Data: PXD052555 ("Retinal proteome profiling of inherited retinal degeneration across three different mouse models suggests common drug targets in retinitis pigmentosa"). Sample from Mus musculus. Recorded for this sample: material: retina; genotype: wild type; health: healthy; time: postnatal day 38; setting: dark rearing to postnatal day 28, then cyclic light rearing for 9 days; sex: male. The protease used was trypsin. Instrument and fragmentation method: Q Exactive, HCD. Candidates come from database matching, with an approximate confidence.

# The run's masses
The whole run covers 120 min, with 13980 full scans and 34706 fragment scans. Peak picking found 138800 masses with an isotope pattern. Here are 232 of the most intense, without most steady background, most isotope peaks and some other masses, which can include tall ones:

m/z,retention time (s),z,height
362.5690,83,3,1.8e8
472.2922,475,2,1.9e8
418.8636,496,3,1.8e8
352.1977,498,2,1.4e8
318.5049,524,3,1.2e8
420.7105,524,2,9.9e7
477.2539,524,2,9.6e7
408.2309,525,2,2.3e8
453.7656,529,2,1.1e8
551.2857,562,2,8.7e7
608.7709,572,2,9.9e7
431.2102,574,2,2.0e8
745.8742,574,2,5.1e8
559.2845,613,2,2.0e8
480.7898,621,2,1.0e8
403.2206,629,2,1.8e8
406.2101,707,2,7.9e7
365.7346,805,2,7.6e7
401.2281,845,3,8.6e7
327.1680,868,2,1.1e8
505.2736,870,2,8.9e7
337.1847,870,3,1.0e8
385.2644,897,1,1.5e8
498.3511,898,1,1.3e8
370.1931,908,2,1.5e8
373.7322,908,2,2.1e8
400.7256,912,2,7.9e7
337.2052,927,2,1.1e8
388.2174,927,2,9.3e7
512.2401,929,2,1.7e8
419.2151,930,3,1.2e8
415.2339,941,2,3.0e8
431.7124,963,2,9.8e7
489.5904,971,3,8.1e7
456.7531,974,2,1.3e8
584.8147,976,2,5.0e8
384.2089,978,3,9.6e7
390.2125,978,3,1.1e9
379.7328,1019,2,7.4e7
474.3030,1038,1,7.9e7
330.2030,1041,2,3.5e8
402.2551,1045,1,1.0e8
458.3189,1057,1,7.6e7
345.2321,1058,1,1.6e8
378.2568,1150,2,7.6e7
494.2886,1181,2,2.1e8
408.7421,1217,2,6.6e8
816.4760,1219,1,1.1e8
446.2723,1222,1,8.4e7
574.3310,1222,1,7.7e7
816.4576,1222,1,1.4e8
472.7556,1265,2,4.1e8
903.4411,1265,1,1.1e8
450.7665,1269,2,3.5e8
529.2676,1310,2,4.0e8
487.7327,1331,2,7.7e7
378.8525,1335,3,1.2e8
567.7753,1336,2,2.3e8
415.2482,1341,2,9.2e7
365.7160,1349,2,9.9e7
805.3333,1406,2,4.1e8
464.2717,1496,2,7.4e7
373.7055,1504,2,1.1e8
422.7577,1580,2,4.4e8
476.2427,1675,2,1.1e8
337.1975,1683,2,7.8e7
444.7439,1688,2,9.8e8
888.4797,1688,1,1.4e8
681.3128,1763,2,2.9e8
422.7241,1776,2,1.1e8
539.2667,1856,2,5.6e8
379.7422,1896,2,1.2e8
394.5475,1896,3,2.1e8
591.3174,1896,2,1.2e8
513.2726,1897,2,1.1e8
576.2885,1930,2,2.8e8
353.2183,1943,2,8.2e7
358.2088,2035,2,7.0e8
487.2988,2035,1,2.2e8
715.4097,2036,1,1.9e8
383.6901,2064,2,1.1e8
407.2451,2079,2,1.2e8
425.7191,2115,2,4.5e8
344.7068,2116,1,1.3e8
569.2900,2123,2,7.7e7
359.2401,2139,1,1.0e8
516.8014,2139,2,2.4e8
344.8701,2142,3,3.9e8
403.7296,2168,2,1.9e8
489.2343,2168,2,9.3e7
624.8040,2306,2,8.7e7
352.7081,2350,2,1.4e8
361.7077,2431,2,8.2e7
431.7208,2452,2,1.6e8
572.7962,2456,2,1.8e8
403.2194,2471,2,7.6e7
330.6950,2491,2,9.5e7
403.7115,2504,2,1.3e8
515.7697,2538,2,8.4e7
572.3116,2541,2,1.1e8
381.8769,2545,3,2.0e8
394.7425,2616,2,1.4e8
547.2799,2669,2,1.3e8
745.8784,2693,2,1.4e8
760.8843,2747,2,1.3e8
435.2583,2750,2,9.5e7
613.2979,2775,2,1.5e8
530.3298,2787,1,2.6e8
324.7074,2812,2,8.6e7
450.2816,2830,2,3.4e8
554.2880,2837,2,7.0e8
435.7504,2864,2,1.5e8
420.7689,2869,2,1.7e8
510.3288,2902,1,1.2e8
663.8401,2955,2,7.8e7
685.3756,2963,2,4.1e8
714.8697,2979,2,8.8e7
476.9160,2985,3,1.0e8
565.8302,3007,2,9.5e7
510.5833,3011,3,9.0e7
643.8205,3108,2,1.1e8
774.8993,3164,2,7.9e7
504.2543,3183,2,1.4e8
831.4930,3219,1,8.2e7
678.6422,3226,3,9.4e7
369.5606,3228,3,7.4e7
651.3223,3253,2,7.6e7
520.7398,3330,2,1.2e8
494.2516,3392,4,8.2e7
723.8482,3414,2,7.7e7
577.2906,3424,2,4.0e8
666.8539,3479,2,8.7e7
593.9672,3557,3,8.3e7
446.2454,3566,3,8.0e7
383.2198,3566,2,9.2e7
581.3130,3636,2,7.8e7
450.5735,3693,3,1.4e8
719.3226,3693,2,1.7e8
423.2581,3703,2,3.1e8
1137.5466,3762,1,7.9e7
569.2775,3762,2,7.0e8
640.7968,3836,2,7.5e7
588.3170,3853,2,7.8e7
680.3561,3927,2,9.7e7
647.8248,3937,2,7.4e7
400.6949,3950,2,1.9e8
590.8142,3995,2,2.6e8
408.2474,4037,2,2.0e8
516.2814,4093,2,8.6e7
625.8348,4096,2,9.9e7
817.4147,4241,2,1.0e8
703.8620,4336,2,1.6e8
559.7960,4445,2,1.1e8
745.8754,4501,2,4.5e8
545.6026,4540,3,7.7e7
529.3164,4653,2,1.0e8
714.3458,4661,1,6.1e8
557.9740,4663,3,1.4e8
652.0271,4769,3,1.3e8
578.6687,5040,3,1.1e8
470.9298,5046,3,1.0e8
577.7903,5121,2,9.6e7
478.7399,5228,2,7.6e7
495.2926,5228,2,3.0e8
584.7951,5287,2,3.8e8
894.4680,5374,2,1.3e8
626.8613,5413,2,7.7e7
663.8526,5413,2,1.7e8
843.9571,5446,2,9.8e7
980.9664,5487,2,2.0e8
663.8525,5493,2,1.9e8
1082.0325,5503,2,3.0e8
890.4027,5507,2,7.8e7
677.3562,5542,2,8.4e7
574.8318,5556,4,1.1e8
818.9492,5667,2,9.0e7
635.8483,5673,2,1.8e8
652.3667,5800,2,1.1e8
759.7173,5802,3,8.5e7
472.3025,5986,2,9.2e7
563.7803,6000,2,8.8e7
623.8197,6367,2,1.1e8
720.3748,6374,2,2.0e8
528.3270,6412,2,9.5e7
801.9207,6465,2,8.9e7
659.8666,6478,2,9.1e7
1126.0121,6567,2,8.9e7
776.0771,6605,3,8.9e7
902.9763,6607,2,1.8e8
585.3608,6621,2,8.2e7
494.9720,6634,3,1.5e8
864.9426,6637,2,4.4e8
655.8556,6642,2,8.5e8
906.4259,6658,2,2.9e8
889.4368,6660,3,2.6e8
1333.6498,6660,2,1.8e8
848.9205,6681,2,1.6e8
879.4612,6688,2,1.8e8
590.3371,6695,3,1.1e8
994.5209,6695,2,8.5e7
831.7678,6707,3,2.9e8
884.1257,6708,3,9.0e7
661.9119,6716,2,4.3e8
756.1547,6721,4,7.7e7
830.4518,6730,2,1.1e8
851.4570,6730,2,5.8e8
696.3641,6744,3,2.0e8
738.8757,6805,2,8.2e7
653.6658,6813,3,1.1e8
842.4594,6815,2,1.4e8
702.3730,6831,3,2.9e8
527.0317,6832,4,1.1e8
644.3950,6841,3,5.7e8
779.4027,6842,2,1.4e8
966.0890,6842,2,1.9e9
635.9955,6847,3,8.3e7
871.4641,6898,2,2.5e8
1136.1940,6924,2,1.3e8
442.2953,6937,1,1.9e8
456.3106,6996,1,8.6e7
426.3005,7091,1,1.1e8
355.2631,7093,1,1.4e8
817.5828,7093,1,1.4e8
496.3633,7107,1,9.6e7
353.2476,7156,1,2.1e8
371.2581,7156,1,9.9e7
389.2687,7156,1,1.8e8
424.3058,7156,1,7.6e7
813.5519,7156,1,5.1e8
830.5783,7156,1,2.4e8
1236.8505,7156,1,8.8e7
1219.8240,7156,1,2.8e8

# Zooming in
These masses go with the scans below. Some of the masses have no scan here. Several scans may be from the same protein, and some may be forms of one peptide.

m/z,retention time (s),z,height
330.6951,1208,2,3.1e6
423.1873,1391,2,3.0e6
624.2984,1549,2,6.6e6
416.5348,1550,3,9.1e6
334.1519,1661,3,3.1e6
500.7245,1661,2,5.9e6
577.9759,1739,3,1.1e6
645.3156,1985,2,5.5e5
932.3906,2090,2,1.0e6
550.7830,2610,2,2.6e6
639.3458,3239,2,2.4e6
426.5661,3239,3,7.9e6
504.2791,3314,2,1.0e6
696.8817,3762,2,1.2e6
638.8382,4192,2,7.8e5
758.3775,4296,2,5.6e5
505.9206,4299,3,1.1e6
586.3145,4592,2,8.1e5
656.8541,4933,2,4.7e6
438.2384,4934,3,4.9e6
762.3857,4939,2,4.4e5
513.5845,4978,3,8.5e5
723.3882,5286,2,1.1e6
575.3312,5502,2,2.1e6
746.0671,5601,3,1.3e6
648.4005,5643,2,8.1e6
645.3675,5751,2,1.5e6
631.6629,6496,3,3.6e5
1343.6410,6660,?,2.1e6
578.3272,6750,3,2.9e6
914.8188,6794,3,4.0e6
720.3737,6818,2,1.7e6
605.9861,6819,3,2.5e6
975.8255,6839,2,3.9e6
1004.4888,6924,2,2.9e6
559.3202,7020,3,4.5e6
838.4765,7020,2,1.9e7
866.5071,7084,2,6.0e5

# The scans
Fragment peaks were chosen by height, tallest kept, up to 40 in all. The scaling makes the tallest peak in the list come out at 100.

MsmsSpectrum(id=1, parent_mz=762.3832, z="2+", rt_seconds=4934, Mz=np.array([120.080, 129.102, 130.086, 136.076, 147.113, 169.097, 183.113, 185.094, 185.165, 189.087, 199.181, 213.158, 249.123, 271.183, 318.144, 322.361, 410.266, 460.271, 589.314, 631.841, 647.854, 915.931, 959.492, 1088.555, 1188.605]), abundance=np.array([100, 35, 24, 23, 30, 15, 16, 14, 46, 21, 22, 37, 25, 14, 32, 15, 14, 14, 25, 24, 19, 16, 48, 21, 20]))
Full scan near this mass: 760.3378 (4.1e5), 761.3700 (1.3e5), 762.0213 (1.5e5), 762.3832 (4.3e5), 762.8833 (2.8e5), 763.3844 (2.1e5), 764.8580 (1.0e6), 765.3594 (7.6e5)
What each peak is:
y1: 147.11
y4: 460.27
y5: 589.31
y8: 959.49
y10: 1188.61
b2: 189.09
y1-H2O: 129.10
y1-NH3: 130.09
b3-H2O: 318.14
internal FT: 249.12
Imm-F: 120.08
Assignment: TSFTQEQIEALEK
Chance of being right: 99%

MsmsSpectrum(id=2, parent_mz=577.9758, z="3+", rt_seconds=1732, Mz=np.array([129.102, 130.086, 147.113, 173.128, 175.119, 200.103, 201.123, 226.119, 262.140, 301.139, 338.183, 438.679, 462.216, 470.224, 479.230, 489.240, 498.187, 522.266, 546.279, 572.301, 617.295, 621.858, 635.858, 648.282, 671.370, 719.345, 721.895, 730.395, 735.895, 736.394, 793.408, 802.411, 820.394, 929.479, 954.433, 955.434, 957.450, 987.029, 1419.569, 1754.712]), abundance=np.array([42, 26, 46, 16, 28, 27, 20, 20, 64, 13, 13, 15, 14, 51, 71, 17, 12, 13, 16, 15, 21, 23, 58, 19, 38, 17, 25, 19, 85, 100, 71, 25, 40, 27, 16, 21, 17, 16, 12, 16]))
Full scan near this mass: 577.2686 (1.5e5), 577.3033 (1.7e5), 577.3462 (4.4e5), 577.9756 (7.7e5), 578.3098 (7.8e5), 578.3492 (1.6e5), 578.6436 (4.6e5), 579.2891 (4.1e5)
What each peak is:
y1: 147.11
y2: 262.14
y4: 462.22
y6: 648.28
b3: 226.12
b13^2: 635.86
b14^2: 671.37
b15^2: 735.90
b16^2: 793.41
y1-H2O: 129.10
y1-NH3: 130.09
precursor-NH3^3: 572.30
b15^2 M+1: 736.39
Assignment: GPARPRPAPAIGEAEDK
Chance of being right: 90%

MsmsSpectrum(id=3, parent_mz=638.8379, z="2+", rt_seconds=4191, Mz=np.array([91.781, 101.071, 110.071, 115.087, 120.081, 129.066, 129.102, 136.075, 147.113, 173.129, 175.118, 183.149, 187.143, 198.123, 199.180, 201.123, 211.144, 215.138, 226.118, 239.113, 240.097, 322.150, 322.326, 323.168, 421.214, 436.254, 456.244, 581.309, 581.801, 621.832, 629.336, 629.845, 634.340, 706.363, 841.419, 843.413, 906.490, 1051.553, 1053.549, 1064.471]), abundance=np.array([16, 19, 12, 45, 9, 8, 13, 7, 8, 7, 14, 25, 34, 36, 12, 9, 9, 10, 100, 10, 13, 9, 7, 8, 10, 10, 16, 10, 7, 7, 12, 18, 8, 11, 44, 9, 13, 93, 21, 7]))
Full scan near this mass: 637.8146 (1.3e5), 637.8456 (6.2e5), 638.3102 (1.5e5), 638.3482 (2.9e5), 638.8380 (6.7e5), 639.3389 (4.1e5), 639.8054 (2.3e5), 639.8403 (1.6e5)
What each peak is:
y1: 175.12
y5: 581.31
y7: 841.42
y7^2: 421.21
y9: 1051.55
b2: 226.12
b3: 323.17
b4: 436.25
y10-NH3^2: 581.80
a2: 198.12
internal PI-CO: 183.15
internal PI: 211.14
Imm-Q: 101.07
Imm-Y: 136.08
Assignment: PQPIPYVYGSR
Chance of being right: 98%

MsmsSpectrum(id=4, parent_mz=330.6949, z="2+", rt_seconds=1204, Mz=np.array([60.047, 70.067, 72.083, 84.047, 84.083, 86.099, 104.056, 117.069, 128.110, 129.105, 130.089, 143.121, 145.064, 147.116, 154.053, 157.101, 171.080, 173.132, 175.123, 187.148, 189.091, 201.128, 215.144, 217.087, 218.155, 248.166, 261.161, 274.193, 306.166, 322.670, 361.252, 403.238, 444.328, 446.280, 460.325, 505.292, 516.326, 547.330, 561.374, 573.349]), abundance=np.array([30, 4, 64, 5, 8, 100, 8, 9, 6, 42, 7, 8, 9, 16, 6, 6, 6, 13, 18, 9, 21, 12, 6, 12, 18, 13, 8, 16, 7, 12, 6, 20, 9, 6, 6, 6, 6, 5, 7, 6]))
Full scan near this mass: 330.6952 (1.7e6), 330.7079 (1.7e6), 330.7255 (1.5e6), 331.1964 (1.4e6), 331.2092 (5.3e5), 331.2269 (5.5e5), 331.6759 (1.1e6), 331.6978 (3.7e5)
What each peak is: nothing assigned
Assignment: no confident match

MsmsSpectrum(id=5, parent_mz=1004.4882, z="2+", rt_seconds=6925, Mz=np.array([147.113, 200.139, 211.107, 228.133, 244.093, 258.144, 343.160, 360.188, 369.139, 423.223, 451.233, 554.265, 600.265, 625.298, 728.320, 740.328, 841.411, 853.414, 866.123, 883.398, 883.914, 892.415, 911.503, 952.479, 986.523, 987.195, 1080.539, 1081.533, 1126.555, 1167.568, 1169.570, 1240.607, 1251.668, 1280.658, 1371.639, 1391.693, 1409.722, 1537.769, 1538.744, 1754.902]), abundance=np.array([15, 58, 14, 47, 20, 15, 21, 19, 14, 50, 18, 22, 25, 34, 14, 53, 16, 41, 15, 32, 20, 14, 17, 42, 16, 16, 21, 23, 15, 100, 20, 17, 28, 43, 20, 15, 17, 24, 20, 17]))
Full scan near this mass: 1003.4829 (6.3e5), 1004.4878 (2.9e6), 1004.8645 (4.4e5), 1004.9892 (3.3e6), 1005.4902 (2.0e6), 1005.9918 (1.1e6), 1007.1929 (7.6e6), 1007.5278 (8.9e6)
What each peak is:
y1: 147.11
y3: 423.22
y4: 554.27
y5: 625.30
y6: 740.33
y7: 853.41
y8: 952.48
y9: 1080.54
y10: 1167.57
y11: 1280.66
y13: 1537.77
b2: 228.13
b3: 343.16
b5: 600.27
b6: 728.32
b7: 841.41
y2-H2O: 258.14
y12-NH3: 1391.69
b2-NH3: 211.11
a2: 200.14
internal DQ: 244.09
y9 M+1: 1081.53
Assignment: NLDQEQLSQVLDAMFEK
Chance of being right: 99%

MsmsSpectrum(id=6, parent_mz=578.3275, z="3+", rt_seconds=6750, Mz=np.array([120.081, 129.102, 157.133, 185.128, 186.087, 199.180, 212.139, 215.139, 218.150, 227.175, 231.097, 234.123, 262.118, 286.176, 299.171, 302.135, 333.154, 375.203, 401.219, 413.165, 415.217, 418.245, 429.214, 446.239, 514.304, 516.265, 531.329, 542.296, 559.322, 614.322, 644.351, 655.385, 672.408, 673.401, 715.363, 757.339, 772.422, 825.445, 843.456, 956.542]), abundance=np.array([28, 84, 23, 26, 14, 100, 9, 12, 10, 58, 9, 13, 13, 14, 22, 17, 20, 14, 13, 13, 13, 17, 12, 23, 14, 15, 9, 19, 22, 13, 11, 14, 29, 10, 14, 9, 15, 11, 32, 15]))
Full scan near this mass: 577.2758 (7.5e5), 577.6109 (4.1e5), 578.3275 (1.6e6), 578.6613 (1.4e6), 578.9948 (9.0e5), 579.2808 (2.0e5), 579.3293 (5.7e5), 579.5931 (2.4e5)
What each peak is:
y6^2: 375.20
b2: 227.18
b6: 672.41
y1-H2O: 129.10
b6-NH3: 655.39
a2: 199.18
internal LAN: 299.17
internal ANF: 333.15
internal LANF: 446.24
Imm-F: 120.08
Assignment: ILLANFLAQTE(+57.02)ALMK
Chance of being right: 20%
Could also be: ILLANFLAQTEALM(+57.02)K, 15%
Positional isomers that this scan does not fully resolve.

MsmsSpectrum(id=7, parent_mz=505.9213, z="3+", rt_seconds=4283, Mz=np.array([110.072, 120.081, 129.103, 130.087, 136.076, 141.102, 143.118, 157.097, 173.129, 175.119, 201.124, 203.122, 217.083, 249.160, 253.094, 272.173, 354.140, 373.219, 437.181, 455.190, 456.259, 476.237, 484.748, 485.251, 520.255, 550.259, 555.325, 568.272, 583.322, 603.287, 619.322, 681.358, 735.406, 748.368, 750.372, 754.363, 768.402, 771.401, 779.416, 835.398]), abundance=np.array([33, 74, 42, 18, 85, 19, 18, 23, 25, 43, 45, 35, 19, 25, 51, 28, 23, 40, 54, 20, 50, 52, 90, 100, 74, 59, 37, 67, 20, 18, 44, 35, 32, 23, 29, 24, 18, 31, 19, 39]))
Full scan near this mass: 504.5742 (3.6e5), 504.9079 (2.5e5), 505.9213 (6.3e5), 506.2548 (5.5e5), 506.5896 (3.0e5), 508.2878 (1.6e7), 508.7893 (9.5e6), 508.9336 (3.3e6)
What each peak is:
y1: 175.12
y2: 272.17
y3: 373.22
y4: 520.26
y5: 619.32
y6: 748.37
y7: 835.40
b2: 253.09
b3: 354.14
b4: 455.19
b5: 568.27
b6: 681.36
y4-CH4SO: 456.26
y5-CH4SO: 555.33
y7-CH4SO: 771.40
b4-H2O: 437.18
b5-H2O: 550.26
b7-H2O: 750.37
internal LS-CO: 173.13
internal LS: 201.12
internal SE: 217.08
Imm-H: 110.07
Assignment: DHTTLLSEVM(+15.99)TPR
Chance of being right: 99%

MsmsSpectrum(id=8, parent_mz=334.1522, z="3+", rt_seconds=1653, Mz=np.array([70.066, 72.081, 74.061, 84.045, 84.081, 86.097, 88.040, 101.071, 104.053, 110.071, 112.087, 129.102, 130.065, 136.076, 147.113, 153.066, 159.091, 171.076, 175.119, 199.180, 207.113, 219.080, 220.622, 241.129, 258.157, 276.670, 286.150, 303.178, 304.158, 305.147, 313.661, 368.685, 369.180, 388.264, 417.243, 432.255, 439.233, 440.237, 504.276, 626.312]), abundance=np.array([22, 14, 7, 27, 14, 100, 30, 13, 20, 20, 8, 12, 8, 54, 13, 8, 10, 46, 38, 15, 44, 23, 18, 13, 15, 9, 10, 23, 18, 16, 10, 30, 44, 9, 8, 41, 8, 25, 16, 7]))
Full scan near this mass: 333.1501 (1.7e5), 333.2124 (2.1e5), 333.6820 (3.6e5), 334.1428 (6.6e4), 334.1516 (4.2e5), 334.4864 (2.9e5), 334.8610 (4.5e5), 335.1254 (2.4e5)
What each peak is:
y1: 175.12
y2: 303.18
y3: 440.24
y3^2: 220.62
y4: 626.31
y4^2: 313.66
y2-NH3: 286.15
y4-NH3^2: 305.15
y5-NH3^2: 369.18
a1: 88.04
a2: 219.08
Imm-Q-NH3: 84.05
Imm-Q: 101.07
Imm-M: 104.05
Imm-H: 110.07
Imm-R-NH3: 112.09
Imm-W: 159.09
Assignment: DMQWHQR
Chance of being right: 98%

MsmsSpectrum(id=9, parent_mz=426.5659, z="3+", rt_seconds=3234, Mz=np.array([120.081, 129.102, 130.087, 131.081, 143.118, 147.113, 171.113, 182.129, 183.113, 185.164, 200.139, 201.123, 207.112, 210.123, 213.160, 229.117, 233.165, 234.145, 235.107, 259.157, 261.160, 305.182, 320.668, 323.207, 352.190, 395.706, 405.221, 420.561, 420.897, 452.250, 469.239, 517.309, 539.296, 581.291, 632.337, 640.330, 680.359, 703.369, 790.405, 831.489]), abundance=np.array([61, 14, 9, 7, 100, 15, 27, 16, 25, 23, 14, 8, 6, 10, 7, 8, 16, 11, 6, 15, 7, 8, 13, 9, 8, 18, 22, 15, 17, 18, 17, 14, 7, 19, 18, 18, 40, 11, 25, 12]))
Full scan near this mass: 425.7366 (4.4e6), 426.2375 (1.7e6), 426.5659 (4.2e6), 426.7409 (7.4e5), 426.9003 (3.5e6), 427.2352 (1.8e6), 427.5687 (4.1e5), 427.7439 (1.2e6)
What each peak is:
y1: 147.11
y4: 517.31
y4^2: 259.16
y5: 632.34
y6: 703.37
y6^2: 352.19
y7: 790.41
y7^2: 395.71
y8^2: 469.24
y1-H2O: 129.10
y1-NH3: 130.09
b2-H2O: 210.12
b3-H2O: 323.21
a2: 200.14
precursor-H2O^3: 420.56
Imm-F: 120.08
precursor-H2O^3 M+1: 420.90
Assignment: QVLFSADDRVK
Chance of being right: 99%

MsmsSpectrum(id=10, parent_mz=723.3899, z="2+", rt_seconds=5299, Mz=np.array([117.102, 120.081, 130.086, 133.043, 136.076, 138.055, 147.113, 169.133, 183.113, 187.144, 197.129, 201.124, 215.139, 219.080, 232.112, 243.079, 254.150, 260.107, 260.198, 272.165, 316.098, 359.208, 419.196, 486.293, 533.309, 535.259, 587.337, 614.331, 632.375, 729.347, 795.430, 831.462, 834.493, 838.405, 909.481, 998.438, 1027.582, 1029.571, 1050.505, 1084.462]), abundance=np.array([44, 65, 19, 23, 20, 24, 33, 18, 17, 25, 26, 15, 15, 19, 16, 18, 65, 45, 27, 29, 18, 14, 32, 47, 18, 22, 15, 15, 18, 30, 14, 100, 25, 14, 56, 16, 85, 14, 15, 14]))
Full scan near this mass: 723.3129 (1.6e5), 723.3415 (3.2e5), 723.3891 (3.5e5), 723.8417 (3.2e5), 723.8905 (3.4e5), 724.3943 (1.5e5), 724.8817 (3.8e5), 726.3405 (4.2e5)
What each peak is:
y1: 147.11
y2: 260.20
y4: 486.29
y5: 587.34
y7: 831.46
y9: 1027.58
b2: 201.12
b4: 419.20
y1-NH3: 130.09
y11-H2O^2: 614.33
b2-H2O: 183.11
b3-H2O: 254.15
internal PV-CO: 169.13
internal PV: 197.13
internal AM(+15.99): 219.08
Imm-F: 120.08
Assignment: LSAM(+15.99)PVPFTPELK
Chance of being right: 99%

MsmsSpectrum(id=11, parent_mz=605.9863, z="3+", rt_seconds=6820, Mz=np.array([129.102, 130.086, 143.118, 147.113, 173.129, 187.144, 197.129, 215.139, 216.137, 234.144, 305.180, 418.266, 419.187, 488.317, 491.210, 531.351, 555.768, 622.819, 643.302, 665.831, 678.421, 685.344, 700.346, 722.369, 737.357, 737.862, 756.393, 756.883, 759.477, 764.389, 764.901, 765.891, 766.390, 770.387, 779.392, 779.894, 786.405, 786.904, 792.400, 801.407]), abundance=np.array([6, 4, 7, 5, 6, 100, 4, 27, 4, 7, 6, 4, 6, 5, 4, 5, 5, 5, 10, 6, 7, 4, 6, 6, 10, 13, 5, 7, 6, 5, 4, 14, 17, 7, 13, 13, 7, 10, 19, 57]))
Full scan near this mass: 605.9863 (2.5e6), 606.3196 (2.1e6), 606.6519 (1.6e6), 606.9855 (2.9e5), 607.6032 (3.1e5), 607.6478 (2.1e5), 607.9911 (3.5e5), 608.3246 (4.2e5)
What each peak is:
y1: 147.11
y2: 234.14
y3: 305.18
y4: 418.27
y5: 531.35
y6: 678.42
y12^2: 665.83
y13^2: 722.37
y14^2: 765.89
y15^2: 801.41
b2: 215.14
y1-H2O: 129.10
y1-NH3: 130.09
y2-H2O: 216.14
y14-H2O^2: 756.88
y15-H2O^2: 792.40
b2-H2O: 197.13
a2: 187.14
y14^2 M+1: 766.39
Assignment: TLASLSPETSLFIIASK plus a calcium ion in place of two protons (+37.947 Da), site not determined
Chance of being right: 90%

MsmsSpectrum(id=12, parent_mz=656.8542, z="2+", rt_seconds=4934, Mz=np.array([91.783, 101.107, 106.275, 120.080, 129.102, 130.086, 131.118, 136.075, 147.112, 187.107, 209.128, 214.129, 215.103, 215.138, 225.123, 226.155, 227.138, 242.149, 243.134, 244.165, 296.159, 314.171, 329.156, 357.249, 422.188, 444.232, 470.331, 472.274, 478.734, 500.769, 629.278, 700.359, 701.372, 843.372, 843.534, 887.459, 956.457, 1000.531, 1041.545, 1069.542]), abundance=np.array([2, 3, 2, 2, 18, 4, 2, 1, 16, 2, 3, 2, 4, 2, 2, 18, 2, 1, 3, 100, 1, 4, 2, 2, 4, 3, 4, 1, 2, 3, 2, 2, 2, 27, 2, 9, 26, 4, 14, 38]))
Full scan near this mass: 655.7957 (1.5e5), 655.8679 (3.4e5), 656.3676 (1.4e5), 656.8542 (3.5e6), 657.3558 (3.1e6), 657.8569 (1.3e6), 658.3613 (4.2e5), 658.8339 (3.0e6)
What each peak is:
y1: 147.11
y2: 244.17
y3: 357.25
y4: 470.33
b2: 214.13
b3: 329.16
b5: 629.28
b7: 843.37
b7^2: 422.19
b8: 956.46
b8^2: 478.73
b9: 1069.54
y1-H2O: 129.10
y1-NH3: 130.09
y2-H2O: 226.16
y2-NH3: 227.14
a9: 1041.55
internal VD-CO: 187.11
internal VD: 215.10
Imm-K: 101.11
Assignment: GRDWNVDLIPK
Chance of being right: 99%

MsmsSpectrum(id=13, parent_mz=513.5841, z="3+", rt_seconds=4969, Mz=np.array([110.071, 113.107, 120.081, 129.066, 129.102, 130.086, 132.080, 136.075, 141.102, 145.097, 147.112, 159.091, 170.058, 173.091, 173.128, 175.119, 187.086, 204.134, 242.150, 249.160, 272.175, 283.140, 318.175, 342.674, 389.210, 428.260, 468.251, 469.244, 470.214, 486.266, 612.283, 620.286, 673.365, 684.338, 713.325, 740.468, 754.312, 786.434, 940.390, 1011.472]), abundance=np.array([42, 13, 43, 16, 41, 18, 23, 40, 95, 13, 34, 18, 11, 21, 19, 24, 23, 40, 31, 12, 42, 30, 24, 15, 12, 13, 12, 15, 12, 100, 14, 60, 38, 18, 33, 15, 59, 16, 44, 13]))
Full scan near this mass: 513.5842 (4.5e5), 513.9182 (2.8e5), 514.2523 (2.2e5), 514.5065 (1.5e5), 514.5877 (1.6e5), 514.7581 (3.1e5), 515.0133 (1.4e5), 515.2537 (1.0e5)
What each peak is:
y1: 147.11
y2: 204.13
y3: 318.18
y4: 389.21
y5: 486.27
y11^2: 620.29
y12^2: 713.33
y1-H2O: 129.10
y1-NH3: 130.09
y5-NH3: 469.24
a2: 272.18
internal PAN: 283.14
Imm-F: 120.08
Imm-Y: 136.08
Imm-W: 159.09
Assignment: LWGDRYFDPANGK
Chance of being right: 99%

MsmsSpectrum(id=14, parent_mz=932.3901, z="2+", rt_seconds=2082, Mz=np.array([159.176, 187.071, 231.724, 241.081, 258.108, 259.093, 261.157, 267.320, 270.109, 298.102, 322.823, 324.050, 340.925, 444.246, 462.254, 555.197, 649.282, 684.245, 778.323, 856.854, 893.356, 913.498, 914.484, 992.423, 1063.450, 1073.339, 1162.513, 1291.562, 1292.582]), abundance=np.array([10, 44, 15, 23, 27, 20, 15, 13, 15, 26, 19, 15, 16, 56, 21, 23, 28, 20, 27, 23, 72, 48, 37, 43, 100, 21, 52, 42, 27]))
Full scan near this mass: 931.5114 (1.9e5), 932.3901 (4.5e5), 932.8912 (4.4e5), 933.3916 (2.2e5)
What each peak is:
y2: 261.16
y6: 649.28
y7: 778.32
y8: 893.36
y9: 992.42
y10: 1063.45
y11: 1162.51
y12: 1291.56
b2: 259.09
b2-H2O: 241.08
b3-H2O: 298.10
b5-H2O: 555.20
b6-H2O: 684.25
internal EG: 187.07
internal EQ: 258.11
Assignment: EEGEQEVAVDEGSDENK
Chance of being right: 99%

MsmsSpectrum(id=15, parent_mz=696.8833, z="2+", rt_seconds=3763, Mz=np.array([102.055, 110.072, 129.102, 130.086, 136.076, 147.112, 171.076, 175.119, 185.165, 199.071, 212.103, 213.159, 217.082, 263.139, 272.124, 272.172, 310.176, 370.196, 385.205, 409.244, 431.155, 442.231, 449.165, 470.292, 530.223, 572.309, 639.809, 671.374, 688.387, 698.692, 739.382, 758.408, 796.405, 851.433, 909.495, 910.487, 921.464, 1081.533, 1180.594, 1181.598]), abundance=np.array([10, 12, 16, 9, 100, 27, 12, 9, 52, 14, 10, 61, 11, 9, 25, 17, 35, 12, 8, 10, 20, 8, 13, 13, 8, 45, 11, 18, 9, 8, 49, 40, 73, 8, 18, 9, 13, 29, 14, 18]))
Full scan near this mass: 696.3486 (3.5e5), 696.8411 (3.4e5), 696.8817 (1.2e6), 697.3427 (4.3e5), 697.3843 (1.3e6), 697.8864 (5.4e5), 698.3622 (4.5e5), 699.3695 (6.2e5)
What each peak is:
y1: 175.12
y2: 272.17
y7: 739.38
y7^2: 370.20
y8: 796.41
y9: 909.50
y11: 1081.53
b2: 213.16
a2: 185.17
internal GPG: 212.10
internal VGD: 272.12
internal VGDL: 385.21
Assignment: LVVGDLGPGGQQPR
Chance of being right: 99%

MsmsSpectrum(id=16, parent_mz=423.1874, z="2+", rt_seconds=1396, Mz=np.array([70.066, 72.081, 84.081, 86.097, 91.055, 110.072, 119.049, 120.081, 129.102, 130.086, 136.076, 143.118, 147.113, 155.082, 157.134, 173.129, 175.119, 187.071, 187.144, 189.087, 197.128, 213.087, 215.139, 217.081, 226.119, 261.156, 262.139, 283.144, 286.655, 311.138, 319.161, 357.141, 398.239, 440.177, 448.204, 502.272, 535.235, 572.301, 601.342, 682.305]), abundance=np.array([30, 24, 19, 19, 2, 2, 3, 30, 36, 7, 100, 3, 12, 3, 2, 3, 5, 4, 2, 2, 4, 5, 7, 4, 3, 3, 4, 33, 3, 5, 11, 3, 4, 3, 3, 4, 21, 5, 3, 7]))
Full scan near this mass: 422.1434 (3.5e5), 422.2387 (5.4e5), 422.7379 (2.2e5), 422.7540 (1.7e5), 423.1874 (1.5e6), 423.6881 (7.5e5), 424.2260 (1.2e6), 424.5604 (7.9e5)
What each peak is:
y1: 147.11
y2: 262.14
y3: 319.16
y4: 448.20
y5: 535.24
y6: 682.31
b2: 311.14
y1-H2O: 129.10
y1-NH3: 130.09
a2: 283.14
internal EG: 187.07
internal SE-CO: 189.09
internal SE: 217.08
Imm-K-NH3: 84.08
Imm-F: 120.08
Imm-Y: 136.08
Assignment: YFSEGDK
Chance of being right: 99%

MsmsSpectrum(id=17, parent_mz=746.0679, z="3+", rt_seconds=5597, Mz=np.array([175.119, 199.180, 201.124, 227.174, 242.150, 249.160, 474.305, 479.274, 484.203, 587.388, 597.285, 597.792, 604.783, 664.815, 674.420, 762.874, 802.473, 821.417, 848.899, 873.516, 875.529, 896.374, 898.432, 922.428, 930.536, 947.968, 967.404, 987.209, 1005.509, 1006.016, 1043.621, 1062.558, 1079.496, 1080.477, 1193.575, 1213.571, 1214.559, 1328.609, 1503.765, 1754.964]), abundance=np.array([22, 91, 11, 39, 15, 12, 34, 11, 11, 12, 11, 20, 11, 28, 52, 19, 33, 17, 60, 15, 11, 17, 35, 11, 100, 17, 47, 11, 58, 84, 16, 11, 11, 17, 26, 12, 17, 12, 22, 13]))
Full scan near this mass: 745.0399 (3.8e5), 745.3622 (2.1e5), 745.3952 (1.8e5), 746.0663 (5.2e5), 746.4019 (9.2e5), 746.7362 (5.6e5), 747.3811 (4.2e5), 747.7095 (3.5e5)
What each peak is:
y1: 175.12
y4: 474.31
y5: 587.39
y6: 674.42
y7: 802.47
y8: 873.52
y9: 930.54
y10: 1043.62
y14: 1503.77
y19^2: 1005.51
b2: 227.17
b11: 1193.58
b11^2: 597.29
a2: 199.18
internal SL: 201.12
internal IQ: 242.15
y19^2 M+1: 1006.02
Assignment: LIAGIQHGC(+57.02)QDIGAQSLSVLR
Chance of being right: 99%

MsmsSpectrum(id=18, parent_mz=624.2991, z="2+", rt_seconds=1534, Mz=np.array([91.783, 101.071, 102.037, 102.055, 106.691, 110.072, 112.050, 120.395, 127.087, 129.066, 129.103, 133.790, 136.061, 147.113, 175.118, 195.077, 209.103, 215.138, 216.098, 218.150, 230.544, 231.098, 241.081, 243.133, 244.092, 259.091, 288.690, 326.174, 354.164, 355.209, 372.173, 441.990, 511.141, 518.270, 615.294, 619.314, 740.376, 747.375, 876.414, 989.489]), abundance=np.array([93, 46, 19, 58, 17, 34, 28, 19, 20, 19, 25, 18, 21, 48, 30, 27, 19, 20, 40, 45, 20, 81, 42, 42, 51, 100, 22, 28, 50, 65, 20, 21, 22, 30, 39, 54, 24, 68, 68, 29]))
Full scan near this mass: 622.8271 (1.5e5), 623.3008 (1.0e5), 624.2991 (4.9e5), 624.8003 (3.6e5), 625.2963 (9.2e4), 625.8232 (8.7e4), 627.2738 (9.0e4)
What each peak is:
y1: 147.11
y2: 218.15
y3: 355.21
y4: 518.27
y5: 619.31
y6: 747.38
y7: 876.41
y8: 989.49
b2: 259.09
b3: 372.17
y1-H2O: 129.10
b2-H2O: 241.08
b3-H2O: 354.16
a1: 102.06
a2: 231.10
precursor-H2O^2: 615.29
internal HA: 209.10
internal EL-CO: 215.14
internal EL: 243.13
Imm-Q: 101.07
Imm-H: 110.07
Assignment: EELEQTYHAK
Chance of being right: 99%

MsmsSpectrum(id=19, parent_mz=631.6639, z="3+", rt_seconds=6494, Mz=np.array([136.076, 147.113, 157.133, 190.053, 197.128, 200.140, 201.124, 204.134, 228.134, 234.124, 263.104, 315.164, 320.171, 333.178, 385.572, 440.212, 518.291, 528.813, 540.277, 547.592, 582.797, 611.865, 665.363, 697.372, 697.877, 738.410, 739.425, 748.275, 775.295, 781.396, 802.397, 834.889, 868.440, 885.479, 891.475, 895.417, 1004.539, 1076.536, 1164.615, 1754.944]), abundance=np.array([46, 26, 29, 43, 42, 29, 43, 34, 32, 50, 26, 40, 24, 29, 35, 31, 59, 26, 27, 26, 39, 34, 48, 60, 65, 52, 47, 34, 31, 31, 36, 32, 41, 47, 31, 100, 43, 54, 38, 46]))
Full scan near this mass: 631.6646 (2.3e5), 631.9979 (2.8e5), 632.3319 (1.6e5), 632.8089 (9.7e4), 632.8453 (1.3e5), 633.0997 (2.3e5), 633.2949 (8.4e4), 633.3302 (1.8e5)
What each peak is:
y1: 147.11
y5: 518.29
y6: 665.36
y6^2: 333.18
y8: 895.42
b2: 200.14
b5: 540.28
b6^2: 320.17
b7: 738.41
b8: 885.48
b8-NH3: 868.44
internal SNL: 315.16
internal PNEV: 440.21
Assignment: AKPNEVVFLDDFGSNLK
Chance of being right: 99%

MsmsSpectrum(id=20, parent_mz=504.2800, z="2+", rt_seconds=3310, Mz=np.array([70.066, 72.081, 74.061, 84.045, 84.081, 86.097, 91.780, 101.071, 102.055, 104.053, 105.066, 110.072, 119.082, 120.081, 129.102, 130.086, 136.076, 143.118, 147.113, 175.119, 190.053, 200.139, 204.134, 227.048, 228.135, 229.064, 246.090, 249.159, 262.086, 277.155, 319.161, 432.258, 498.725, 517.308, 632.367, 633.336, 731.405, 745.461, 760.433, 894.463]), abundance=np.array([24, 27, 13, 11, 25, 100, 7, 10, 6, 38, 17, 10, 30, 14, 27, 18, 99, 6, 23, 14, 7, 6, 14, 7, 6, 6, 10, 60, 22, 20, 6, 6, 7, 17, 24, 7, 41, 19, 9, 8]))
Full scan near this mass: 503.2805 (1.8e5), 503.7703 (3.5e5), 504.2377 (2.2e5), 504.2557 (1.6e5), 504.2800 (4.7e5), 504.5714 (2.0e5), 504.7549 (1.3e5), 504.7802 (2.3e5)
What each peak is:
y1: 175.12
y4: 517.31
y6: 731.41
y7: 894.46
b2: 277.16
a2: 249.16
Imm-V: 72.08
Imm-T: 74.06
Imm-Q-NH3: 84.05
Imm-L/I: 86.10
Imm-Q: 101.07
Imm-Y: 136.08
Assignment: LYVDQTLR
Chance of being right: 95%

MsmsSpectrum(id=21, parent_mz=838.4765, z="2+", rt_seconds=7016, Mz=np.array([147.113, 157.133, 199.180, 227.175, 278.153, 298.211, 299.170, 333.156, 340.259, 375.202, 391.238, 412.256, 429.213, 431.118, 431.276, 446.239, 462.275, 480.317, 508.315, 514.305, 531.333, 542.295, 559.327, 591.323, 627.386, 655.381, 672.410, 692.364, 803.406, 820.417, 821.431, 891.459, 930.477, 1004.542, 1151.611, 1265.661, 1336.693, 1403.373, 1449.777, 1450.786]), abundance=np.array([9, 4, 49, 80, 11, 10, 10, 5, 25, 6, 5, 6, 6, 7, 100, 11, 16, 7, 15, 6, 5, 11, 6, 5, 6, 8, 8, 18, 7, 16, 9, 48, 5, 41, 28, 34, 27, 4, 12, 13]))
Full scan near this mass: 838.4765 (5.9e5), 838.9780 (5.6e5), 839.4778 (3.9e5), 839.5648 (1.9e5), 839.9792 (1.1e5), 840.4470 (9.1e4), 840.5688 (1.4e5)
What each peak is:
y1: 147.11
y2: 278.15
y3: 391.24
y4: 462.28
y5: 591.32
y6: 692.36
y7: 820.42
y8: 891.46
y8^2: 446.24
y9: 1004.54
y10: 1151.61
y11: 1265.66
y12: 1336.69
y13: 1449.78
b2: 227.18
b3: 340.26
b6: 672.41
b5-NH3: 508.32
b6-NH3: 655.38
a2: 199.18
internal LLA: 298.21
internal LAN: 299.17
internal ANF: 333.16
internal NFL: 375.20
internal LLAN: 412.26
y13 M+1: 1450.79
Assignment: ILLANFLAQTEALMK
Chance of being right: 99%

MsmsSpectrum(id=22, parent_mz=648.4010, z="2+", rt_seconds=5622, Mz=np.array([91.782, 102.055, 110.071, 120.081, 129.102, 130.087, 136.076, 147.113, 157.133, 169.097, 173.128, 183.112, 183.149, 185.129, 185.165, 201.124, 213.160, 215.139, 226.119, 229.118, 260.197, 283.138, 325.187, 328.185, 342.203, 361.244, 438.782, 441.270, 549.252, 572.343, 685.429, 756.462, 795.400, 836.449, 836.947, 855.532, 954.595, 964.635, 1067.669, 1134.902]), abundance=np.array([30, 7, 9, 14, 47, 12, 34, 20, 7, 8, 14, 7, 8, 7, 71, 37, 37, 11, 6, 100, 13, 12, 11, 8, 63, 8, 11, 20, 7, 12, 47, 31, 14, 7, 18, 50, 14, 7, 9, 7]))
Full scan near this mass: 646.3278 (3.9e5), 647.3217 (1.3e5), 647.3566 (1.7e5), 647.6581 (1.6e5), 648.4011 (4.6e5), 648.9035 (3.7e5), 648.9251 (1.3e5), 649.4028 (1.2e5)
What each peak is:
y1: 147.11
y2: 260.20
y3: 361.24
y7: 685.43
y8: 756.46
y9: 855.53
y10: 954.60
b2: 229.12
b3: 342.20
b4: 441.27
y1-H2O: 129.10
y1-NH3: 130.09
a2: 201.12
internal AP: 169.10
internal LV-CO: 185.17
internal LV: 213.16
internal TL: 215.14
internal PAG: 226.12
internal PAGV: 325.19
Imm-E: 102.06
Assignment: VELVVAPAGVTLK
Chance of being right: 99%

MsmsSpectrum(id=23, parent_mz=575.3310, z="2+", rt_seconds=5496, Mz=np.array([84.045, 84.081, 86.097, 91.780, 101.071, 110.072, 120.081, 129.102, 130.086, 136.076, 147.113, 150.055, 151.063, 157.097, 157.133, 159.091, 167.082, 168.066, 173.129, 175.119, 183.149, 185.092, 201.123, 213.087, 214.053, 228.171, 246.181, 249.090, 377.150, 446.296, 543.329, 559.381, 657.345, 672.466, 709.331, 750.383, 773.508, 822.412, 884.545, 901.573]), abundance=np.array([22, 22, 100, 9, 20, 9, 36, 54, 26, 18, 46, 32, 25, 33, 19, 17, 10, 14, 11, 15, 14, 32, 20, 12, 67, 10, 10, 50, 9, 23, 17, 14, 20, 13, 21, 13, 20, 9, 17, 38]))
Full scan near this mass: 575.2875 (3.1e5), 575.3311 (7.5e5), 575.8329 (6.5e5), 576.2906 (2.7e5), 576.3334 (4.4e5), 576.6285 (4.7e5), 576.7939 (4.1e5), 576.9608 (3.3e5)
What each peak is:
y1: 147.11
y2: 246.18
y4: 446.30
y5: 559.38
y6: 672.47
y7: 773.51
y8: 901.57
b2: 249.09
b3: 377.15
y1-H2O: 129.10
y1-NH3: 130.09
y2-H2O: 228.17
y8-NH3: 884.55
b2-CH4SO: 185.09
precursor-CH4SO^2: 543.33
Imm-Q-NH3: 84.05
Imm-K-NH3: 84.08
Imm-L/I: 86.10
Imm-Q: 101.07
Assignment: TM(+15.99)QTLLSLVK
Chance of being right: 99%

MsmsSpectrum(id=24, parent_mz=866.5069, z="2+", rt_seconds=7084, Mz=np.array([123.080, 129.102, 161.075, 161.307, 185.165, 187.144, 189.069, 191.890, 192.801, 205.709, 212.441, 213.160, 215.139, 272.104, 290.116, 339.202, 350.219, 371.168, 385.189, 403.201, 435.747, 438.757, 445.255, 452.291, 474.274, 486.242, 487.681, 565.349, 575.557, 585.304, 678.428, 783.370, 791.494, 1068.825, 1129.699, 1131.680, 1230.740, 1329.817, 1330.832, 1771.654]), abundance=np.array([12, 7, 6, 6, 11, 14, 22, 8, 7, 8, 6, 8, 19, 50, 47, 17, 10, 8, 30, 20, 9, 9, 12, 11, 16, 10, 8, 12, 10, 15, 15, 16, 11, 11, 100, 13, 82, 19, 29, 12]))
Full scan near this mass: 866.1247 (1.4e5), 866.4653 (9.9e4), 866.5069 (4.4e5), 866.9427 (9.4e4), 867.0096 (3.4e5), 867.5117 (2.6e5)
What each peak is:
y6: 678.43
y7: 791.49
y10: 1129.70
y10^2: 565.35
y11: 1230.74
y12: 1329.82
b2: 189.07
b3: 290.12
b4: 403.20
y1-H2O: 129.10
b3-H2O: 272.10
b4-H2O: 385.19
b6-H2O: 585.30
a2: 161.08
internal LV-CO: 185.17
internal TL-CO: 187.14
internal LV: 213.16
internal TL: 215.14
internal PLQ: 339.20
Assignment: GMTLVTPLQLLLFASK
Chance of being right: 90%

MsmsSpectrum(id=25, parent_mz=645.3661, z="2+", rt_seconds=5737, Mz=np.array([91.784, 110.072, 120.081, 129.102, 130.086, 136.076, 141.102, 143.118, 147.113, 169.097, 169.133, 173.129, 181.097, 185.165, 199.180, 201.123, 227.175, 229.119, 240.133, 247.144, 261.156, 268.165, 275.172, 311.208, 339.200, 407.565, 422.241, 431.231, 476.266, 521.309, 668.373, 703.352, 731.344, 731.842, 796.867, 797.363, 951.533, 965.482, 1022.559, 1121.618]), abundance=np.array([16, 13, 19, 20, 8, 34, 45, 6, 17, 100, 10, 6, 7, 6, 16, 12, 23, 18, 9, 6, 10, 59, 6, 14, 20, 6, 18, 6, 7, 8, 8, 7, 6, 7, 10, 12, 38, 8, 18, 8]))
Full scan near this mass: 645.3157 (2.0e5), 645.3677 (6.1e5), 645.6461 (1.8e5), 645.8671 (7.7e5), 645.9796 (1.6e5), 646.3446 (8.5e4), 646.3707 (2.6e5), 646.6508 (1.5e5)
What each peak is:
y1: 147.11
y2: 275.17
y3: 422.24
y4: 521.31
y5: 668.37
y8: 951.53
y8^2: 476.27
y9: 1022.56
y10: 1121.62
b2: 169.10
b3: 268.17
b4: 339.20
y1-H2O: 129.10
y1-NH3: 130.09
a2: 141.10
a4: 311.21
internal VF: 247.14
internal PSVF: 431.23
Imm-F: 120.08
Assignment: PAVAPSVFVFQK
Chance of being right: 99%

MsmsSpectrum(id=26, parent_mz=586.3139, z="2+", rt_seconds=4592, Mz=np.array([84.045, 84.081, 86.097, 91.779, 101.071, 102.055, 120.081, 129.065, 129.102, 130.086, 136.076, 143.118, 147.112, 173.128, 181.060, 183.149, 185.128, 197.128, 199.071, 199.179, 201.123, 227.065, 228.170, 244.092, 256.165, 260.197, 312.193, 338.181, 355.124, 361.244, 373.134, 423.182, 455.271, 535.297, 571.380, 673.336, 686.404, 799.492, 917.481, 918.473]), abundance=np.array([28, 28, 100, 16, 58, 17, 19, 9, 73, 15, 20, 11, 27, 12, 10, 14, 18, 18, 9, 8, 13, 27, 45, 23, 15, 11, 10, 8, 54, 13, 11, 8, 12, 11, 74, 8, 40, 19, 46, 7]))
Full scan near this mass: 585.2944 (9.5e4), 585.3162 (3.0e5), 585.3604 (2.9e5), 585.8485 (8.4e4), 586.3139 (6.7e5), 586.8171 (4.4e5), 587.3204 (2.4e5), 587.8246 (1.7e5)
What each peak is:
y1: 147.11
y2: 260.20
y3: 361.24
y5: 571.38
y6: 686.40
y7: 799.49
b3: 373.13
y1-H2O: 129.10
y1-NH3: 130.09
y8-H2O^2: 455.27
b2-H2O: 227.07
b3-H2O: 355.12
a1: 102.06
internal DQ: 244.09
internal PLT: 312.19
Imm-E-H2O: 84.05
Imm-K-NH3: 84.08
Imm-L/I: 86.10
Imm-Q: 101.07
Assignment: EDQIDPLTLK
Chance of being right: 99%

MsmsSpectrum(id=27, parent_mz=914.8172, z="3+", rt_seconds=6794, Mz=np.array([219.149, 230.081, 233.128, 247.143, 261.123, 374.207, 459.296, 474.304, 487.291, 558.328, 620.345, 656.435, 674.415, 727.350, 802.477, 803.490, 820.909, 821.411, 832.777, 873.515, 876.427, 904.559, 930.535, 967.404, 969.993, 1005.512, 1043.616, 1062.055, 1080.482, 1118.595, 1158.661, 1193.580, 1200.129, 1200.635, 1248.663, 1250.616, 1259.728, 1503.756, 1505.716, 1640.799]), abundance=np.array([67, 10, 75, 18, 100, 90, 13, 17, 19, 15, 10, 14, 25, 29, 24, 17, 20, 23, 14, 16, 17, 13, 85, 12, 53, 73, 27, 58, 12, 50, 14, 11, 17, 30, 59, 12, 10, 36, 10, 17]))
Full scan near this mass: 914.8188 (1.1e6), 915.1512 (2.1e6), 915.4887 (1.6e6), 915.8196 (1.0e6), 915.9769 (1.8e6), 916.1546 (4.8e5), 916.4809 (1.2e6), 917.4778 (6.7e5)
Against scan 17, this peptide measures about 506.25 Da heavier. Recurring here: that scan's y4, y6, y7, y8, y9, y10, y14 and y19^2.
What each peak is:
y4: 474.30
y6: 674.42
y7: 802.48
y8: 873.52
y9: 930.54
y10: 1043.62
y14: 1503.76
y15^2: 820.91
y18^2: 969.99
y19^2: 1005.51
y20^2: 1062.06
y21^2: 1118.60
y22^2: 1200.13
y23^2: 1248.66
y23^3: 832.78
b2: 247.14
b5: 620.35
y16-NH3^2: 876.43
a2: 219.15
internal PY-CO: 233.13
internal PY: 261.12
internal PYL: 374.21
internal PYLI: 487.29
internal PYLIA: 558.33
y15^2 M+1: 821.41
y22^2 M+1: 1200.64
Assignment: FVPYLIAGIQHGC(+57.02)QDIGAQSLSVLR
Chance of being right: 99%

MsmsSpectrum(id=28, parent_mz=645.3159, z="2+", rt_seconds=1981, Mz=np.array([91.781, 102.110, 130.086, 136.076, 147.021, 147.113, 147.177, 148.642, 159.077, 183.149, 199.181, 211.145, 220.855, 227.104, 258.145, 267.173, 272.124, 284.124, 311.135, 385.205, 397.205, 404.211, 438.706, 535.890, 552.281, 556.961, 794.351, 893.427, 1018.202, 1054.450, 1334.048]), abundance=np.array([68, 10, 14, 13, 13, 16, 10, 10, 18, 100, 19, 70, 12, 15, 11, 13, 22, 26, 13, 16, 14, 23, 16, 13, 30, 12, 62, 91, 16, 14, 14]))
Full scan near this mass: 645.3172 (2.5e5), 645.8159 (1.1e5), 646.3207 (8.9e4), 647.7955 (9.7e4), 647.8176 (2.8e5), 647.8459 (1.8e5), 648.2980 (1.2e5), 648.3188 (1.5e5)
What each peak is:
y1: 147.11
y4: 404.21
y8: 794.35
y9: 893.43
y11^2: 552.28
b3: 284.12
b4: 397.21
y1-NH3: 130.09
y2-H2O: 258.15
a2: 159.08
internal PI-CO: 183.15
internal PI: 211.15
Assignment: DAPIVSSTDGAEK
Chance of being right: 99%

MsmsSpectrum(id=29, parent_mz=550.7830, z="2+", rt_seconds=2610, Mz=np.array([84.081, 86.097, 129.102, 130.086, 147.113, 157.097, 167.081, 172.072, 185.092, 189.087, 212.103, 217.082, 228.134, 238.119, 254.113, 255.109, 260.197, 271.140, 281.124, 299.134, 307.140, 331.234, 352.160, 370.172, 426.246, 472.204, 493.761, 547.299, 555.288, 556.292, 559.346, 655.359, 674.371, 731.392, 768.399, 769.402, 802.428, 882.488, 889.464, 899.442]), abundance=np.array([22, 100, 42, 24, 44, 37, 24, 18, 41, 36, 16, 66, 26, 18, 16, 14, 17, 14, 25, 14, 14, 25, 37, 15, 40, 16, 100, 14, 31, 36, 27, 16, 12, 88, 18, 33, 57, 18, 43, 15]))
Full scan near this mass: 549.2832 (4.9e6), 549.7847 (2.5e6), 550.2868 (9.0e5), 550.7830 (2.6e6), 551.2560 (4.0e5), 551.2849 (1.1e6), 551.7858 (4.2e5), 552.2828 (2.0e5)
What each peak is:
y1: 147.11
y2: 260.20
y3: 331.23
y5: 559.35
y6: 674.37
y7: 731.39
y8: 802.43
y9: 889.46
y10^2: 493.76
b3: 212.10
b4: 299.13
b5: 370.17
y1-H2O: 129.10
y1-NH3: 130.09
b4-H2O: 281.12
b5-H2O: 352.16
a4: 271.14
internal PS-CO: 157.10
internal PS-H2O: 167.08
internal PS: 185.09
Imm-K-NH3: 84.08
Imm-L/I: 86.10
Assignment: GGPSAGDVEAIK
Chance of being right: 99%

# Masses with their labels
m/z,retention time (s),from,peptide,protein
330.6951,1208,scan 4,unlabelled,-
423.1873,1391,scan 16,YFSEGDK,Impdh1
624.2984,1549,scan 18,EELEQTYHAK,Lmnb1
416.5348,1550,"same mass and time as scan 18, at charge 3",EELEQTYHAK,Lmnb1
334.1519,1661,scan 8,DMQWHQR,Crybb2
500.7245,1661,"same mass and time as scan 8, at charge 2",DMQWHQR,Crybb2
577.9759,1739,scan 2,GPARPRPAPAIGEAEDK,Ybx3
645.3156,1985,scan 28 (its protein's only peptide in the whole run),DAPIVSSTDGAEK,Slc25a33 (rests on one peptide)
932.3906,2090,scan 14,EEGEQEVAVDEGSDENK,Hmgn5
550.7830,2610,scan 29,GGPSAGDVEAIK,Snrpa1
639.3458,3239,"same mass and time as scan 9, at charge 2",QVLFSADDRVK,Aldoc
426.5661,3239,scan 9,QVLFSADDRVK,Aldoc
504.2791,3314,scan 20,LYVDQTLR,Bbs1
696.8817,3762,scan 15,LVVGDLGPGGQQPR,Bbs1
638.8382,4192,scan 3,PQPIPYVYGSR,G6pdx
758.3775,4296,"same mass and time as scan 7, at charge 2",DHTTLLSEVM(+15.99)TPR,Impdh1
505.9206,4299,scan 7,DHTTLLSEVM(+15.99)TPR,Impdh1
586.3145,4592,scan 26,EDQIDPLTLK,Bbs1
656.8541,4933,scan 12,GRDWNVDLIPK,Gdi1 (or a close relative)
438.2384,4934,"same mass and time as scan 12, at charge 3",GRDWNVDLIPK,Gdi1 (or a close relative)
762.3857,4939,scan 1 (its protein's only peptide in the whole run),TSFTQEQIEALEK,Pax6 (rests on one peptide)
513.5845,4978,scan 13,LWGDRYFDPANGK,Eef2
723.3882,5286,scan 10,LSAM(+15.99)PVPFTPELK,Hmgn5
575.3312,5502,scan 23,TM(+15.99)QTLLSLVK,Hprt1
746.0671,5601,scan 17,LIAGIQHGC(+57.02)QDIGAQSLSVLR,Impdh1
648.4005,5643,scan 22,VELVVAPAGVTLK,Impdh1
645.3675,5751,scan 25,PAVAPSVFVFQK,Ranbp3
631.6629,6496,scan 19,AKPNEVVFLDDFGSNLK,Ephx2
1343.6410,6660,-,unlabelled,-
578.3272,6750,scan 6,ILLANFLAQTE(+57.02)ALMK (only a guess),"Gpi, if the peptide is right"
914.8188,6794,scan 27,FVPYLIAGIQHGC(+57.02)QDIGAQSLSVLR,Impdh1
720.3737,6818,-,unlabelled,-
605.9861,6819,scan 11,TLASLSPETSLFIIASK with a calcium ion in place of two protons (+37.947 Da) (unlocalised),Gpi
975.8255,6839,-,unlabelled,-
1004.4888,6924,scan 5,NLDQEQLSQVLDAMFEK,Prkar2a
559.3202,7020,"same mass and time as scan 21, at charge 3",ILLANFLAQTEALMK,Gpi
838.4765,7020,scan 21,ILLANFLAQTEALMK,Gpi
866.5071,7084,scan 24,GMTLVTPLQLLLFASK,Dhx9

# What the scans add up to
- Scans 7, 16, 17, 22 and 27: 5 peptides of Inosine-5'-monophosphate dehydrogenase 1 (Impdh1, P50096). These scans cover residues 170-195, 430-436 and 456-480 of its 514 residues.
- Scans 10 and 14: 2 peptides of High mobility group nucleosome-binding domain-containing protein 5 (Hmgn5, Q9JL35). These scans cover residues 21-33 and 364-380 of its 406 residues.
- Scans 11 and 21: 2 peptides of Glucose-6-phosphate isomerase (Gpi, P06745). These scans cover residues 195-211 and 424-438 of its 558 residues. Scan 6 may belong here too.
- Scans 15, 20 and 26: 3 peptides of BBSome complex member BBS1 (Bbs1, Q3V3N7). These scans cover residues 54-67, 144-153 and 433-440 of its 593 residues.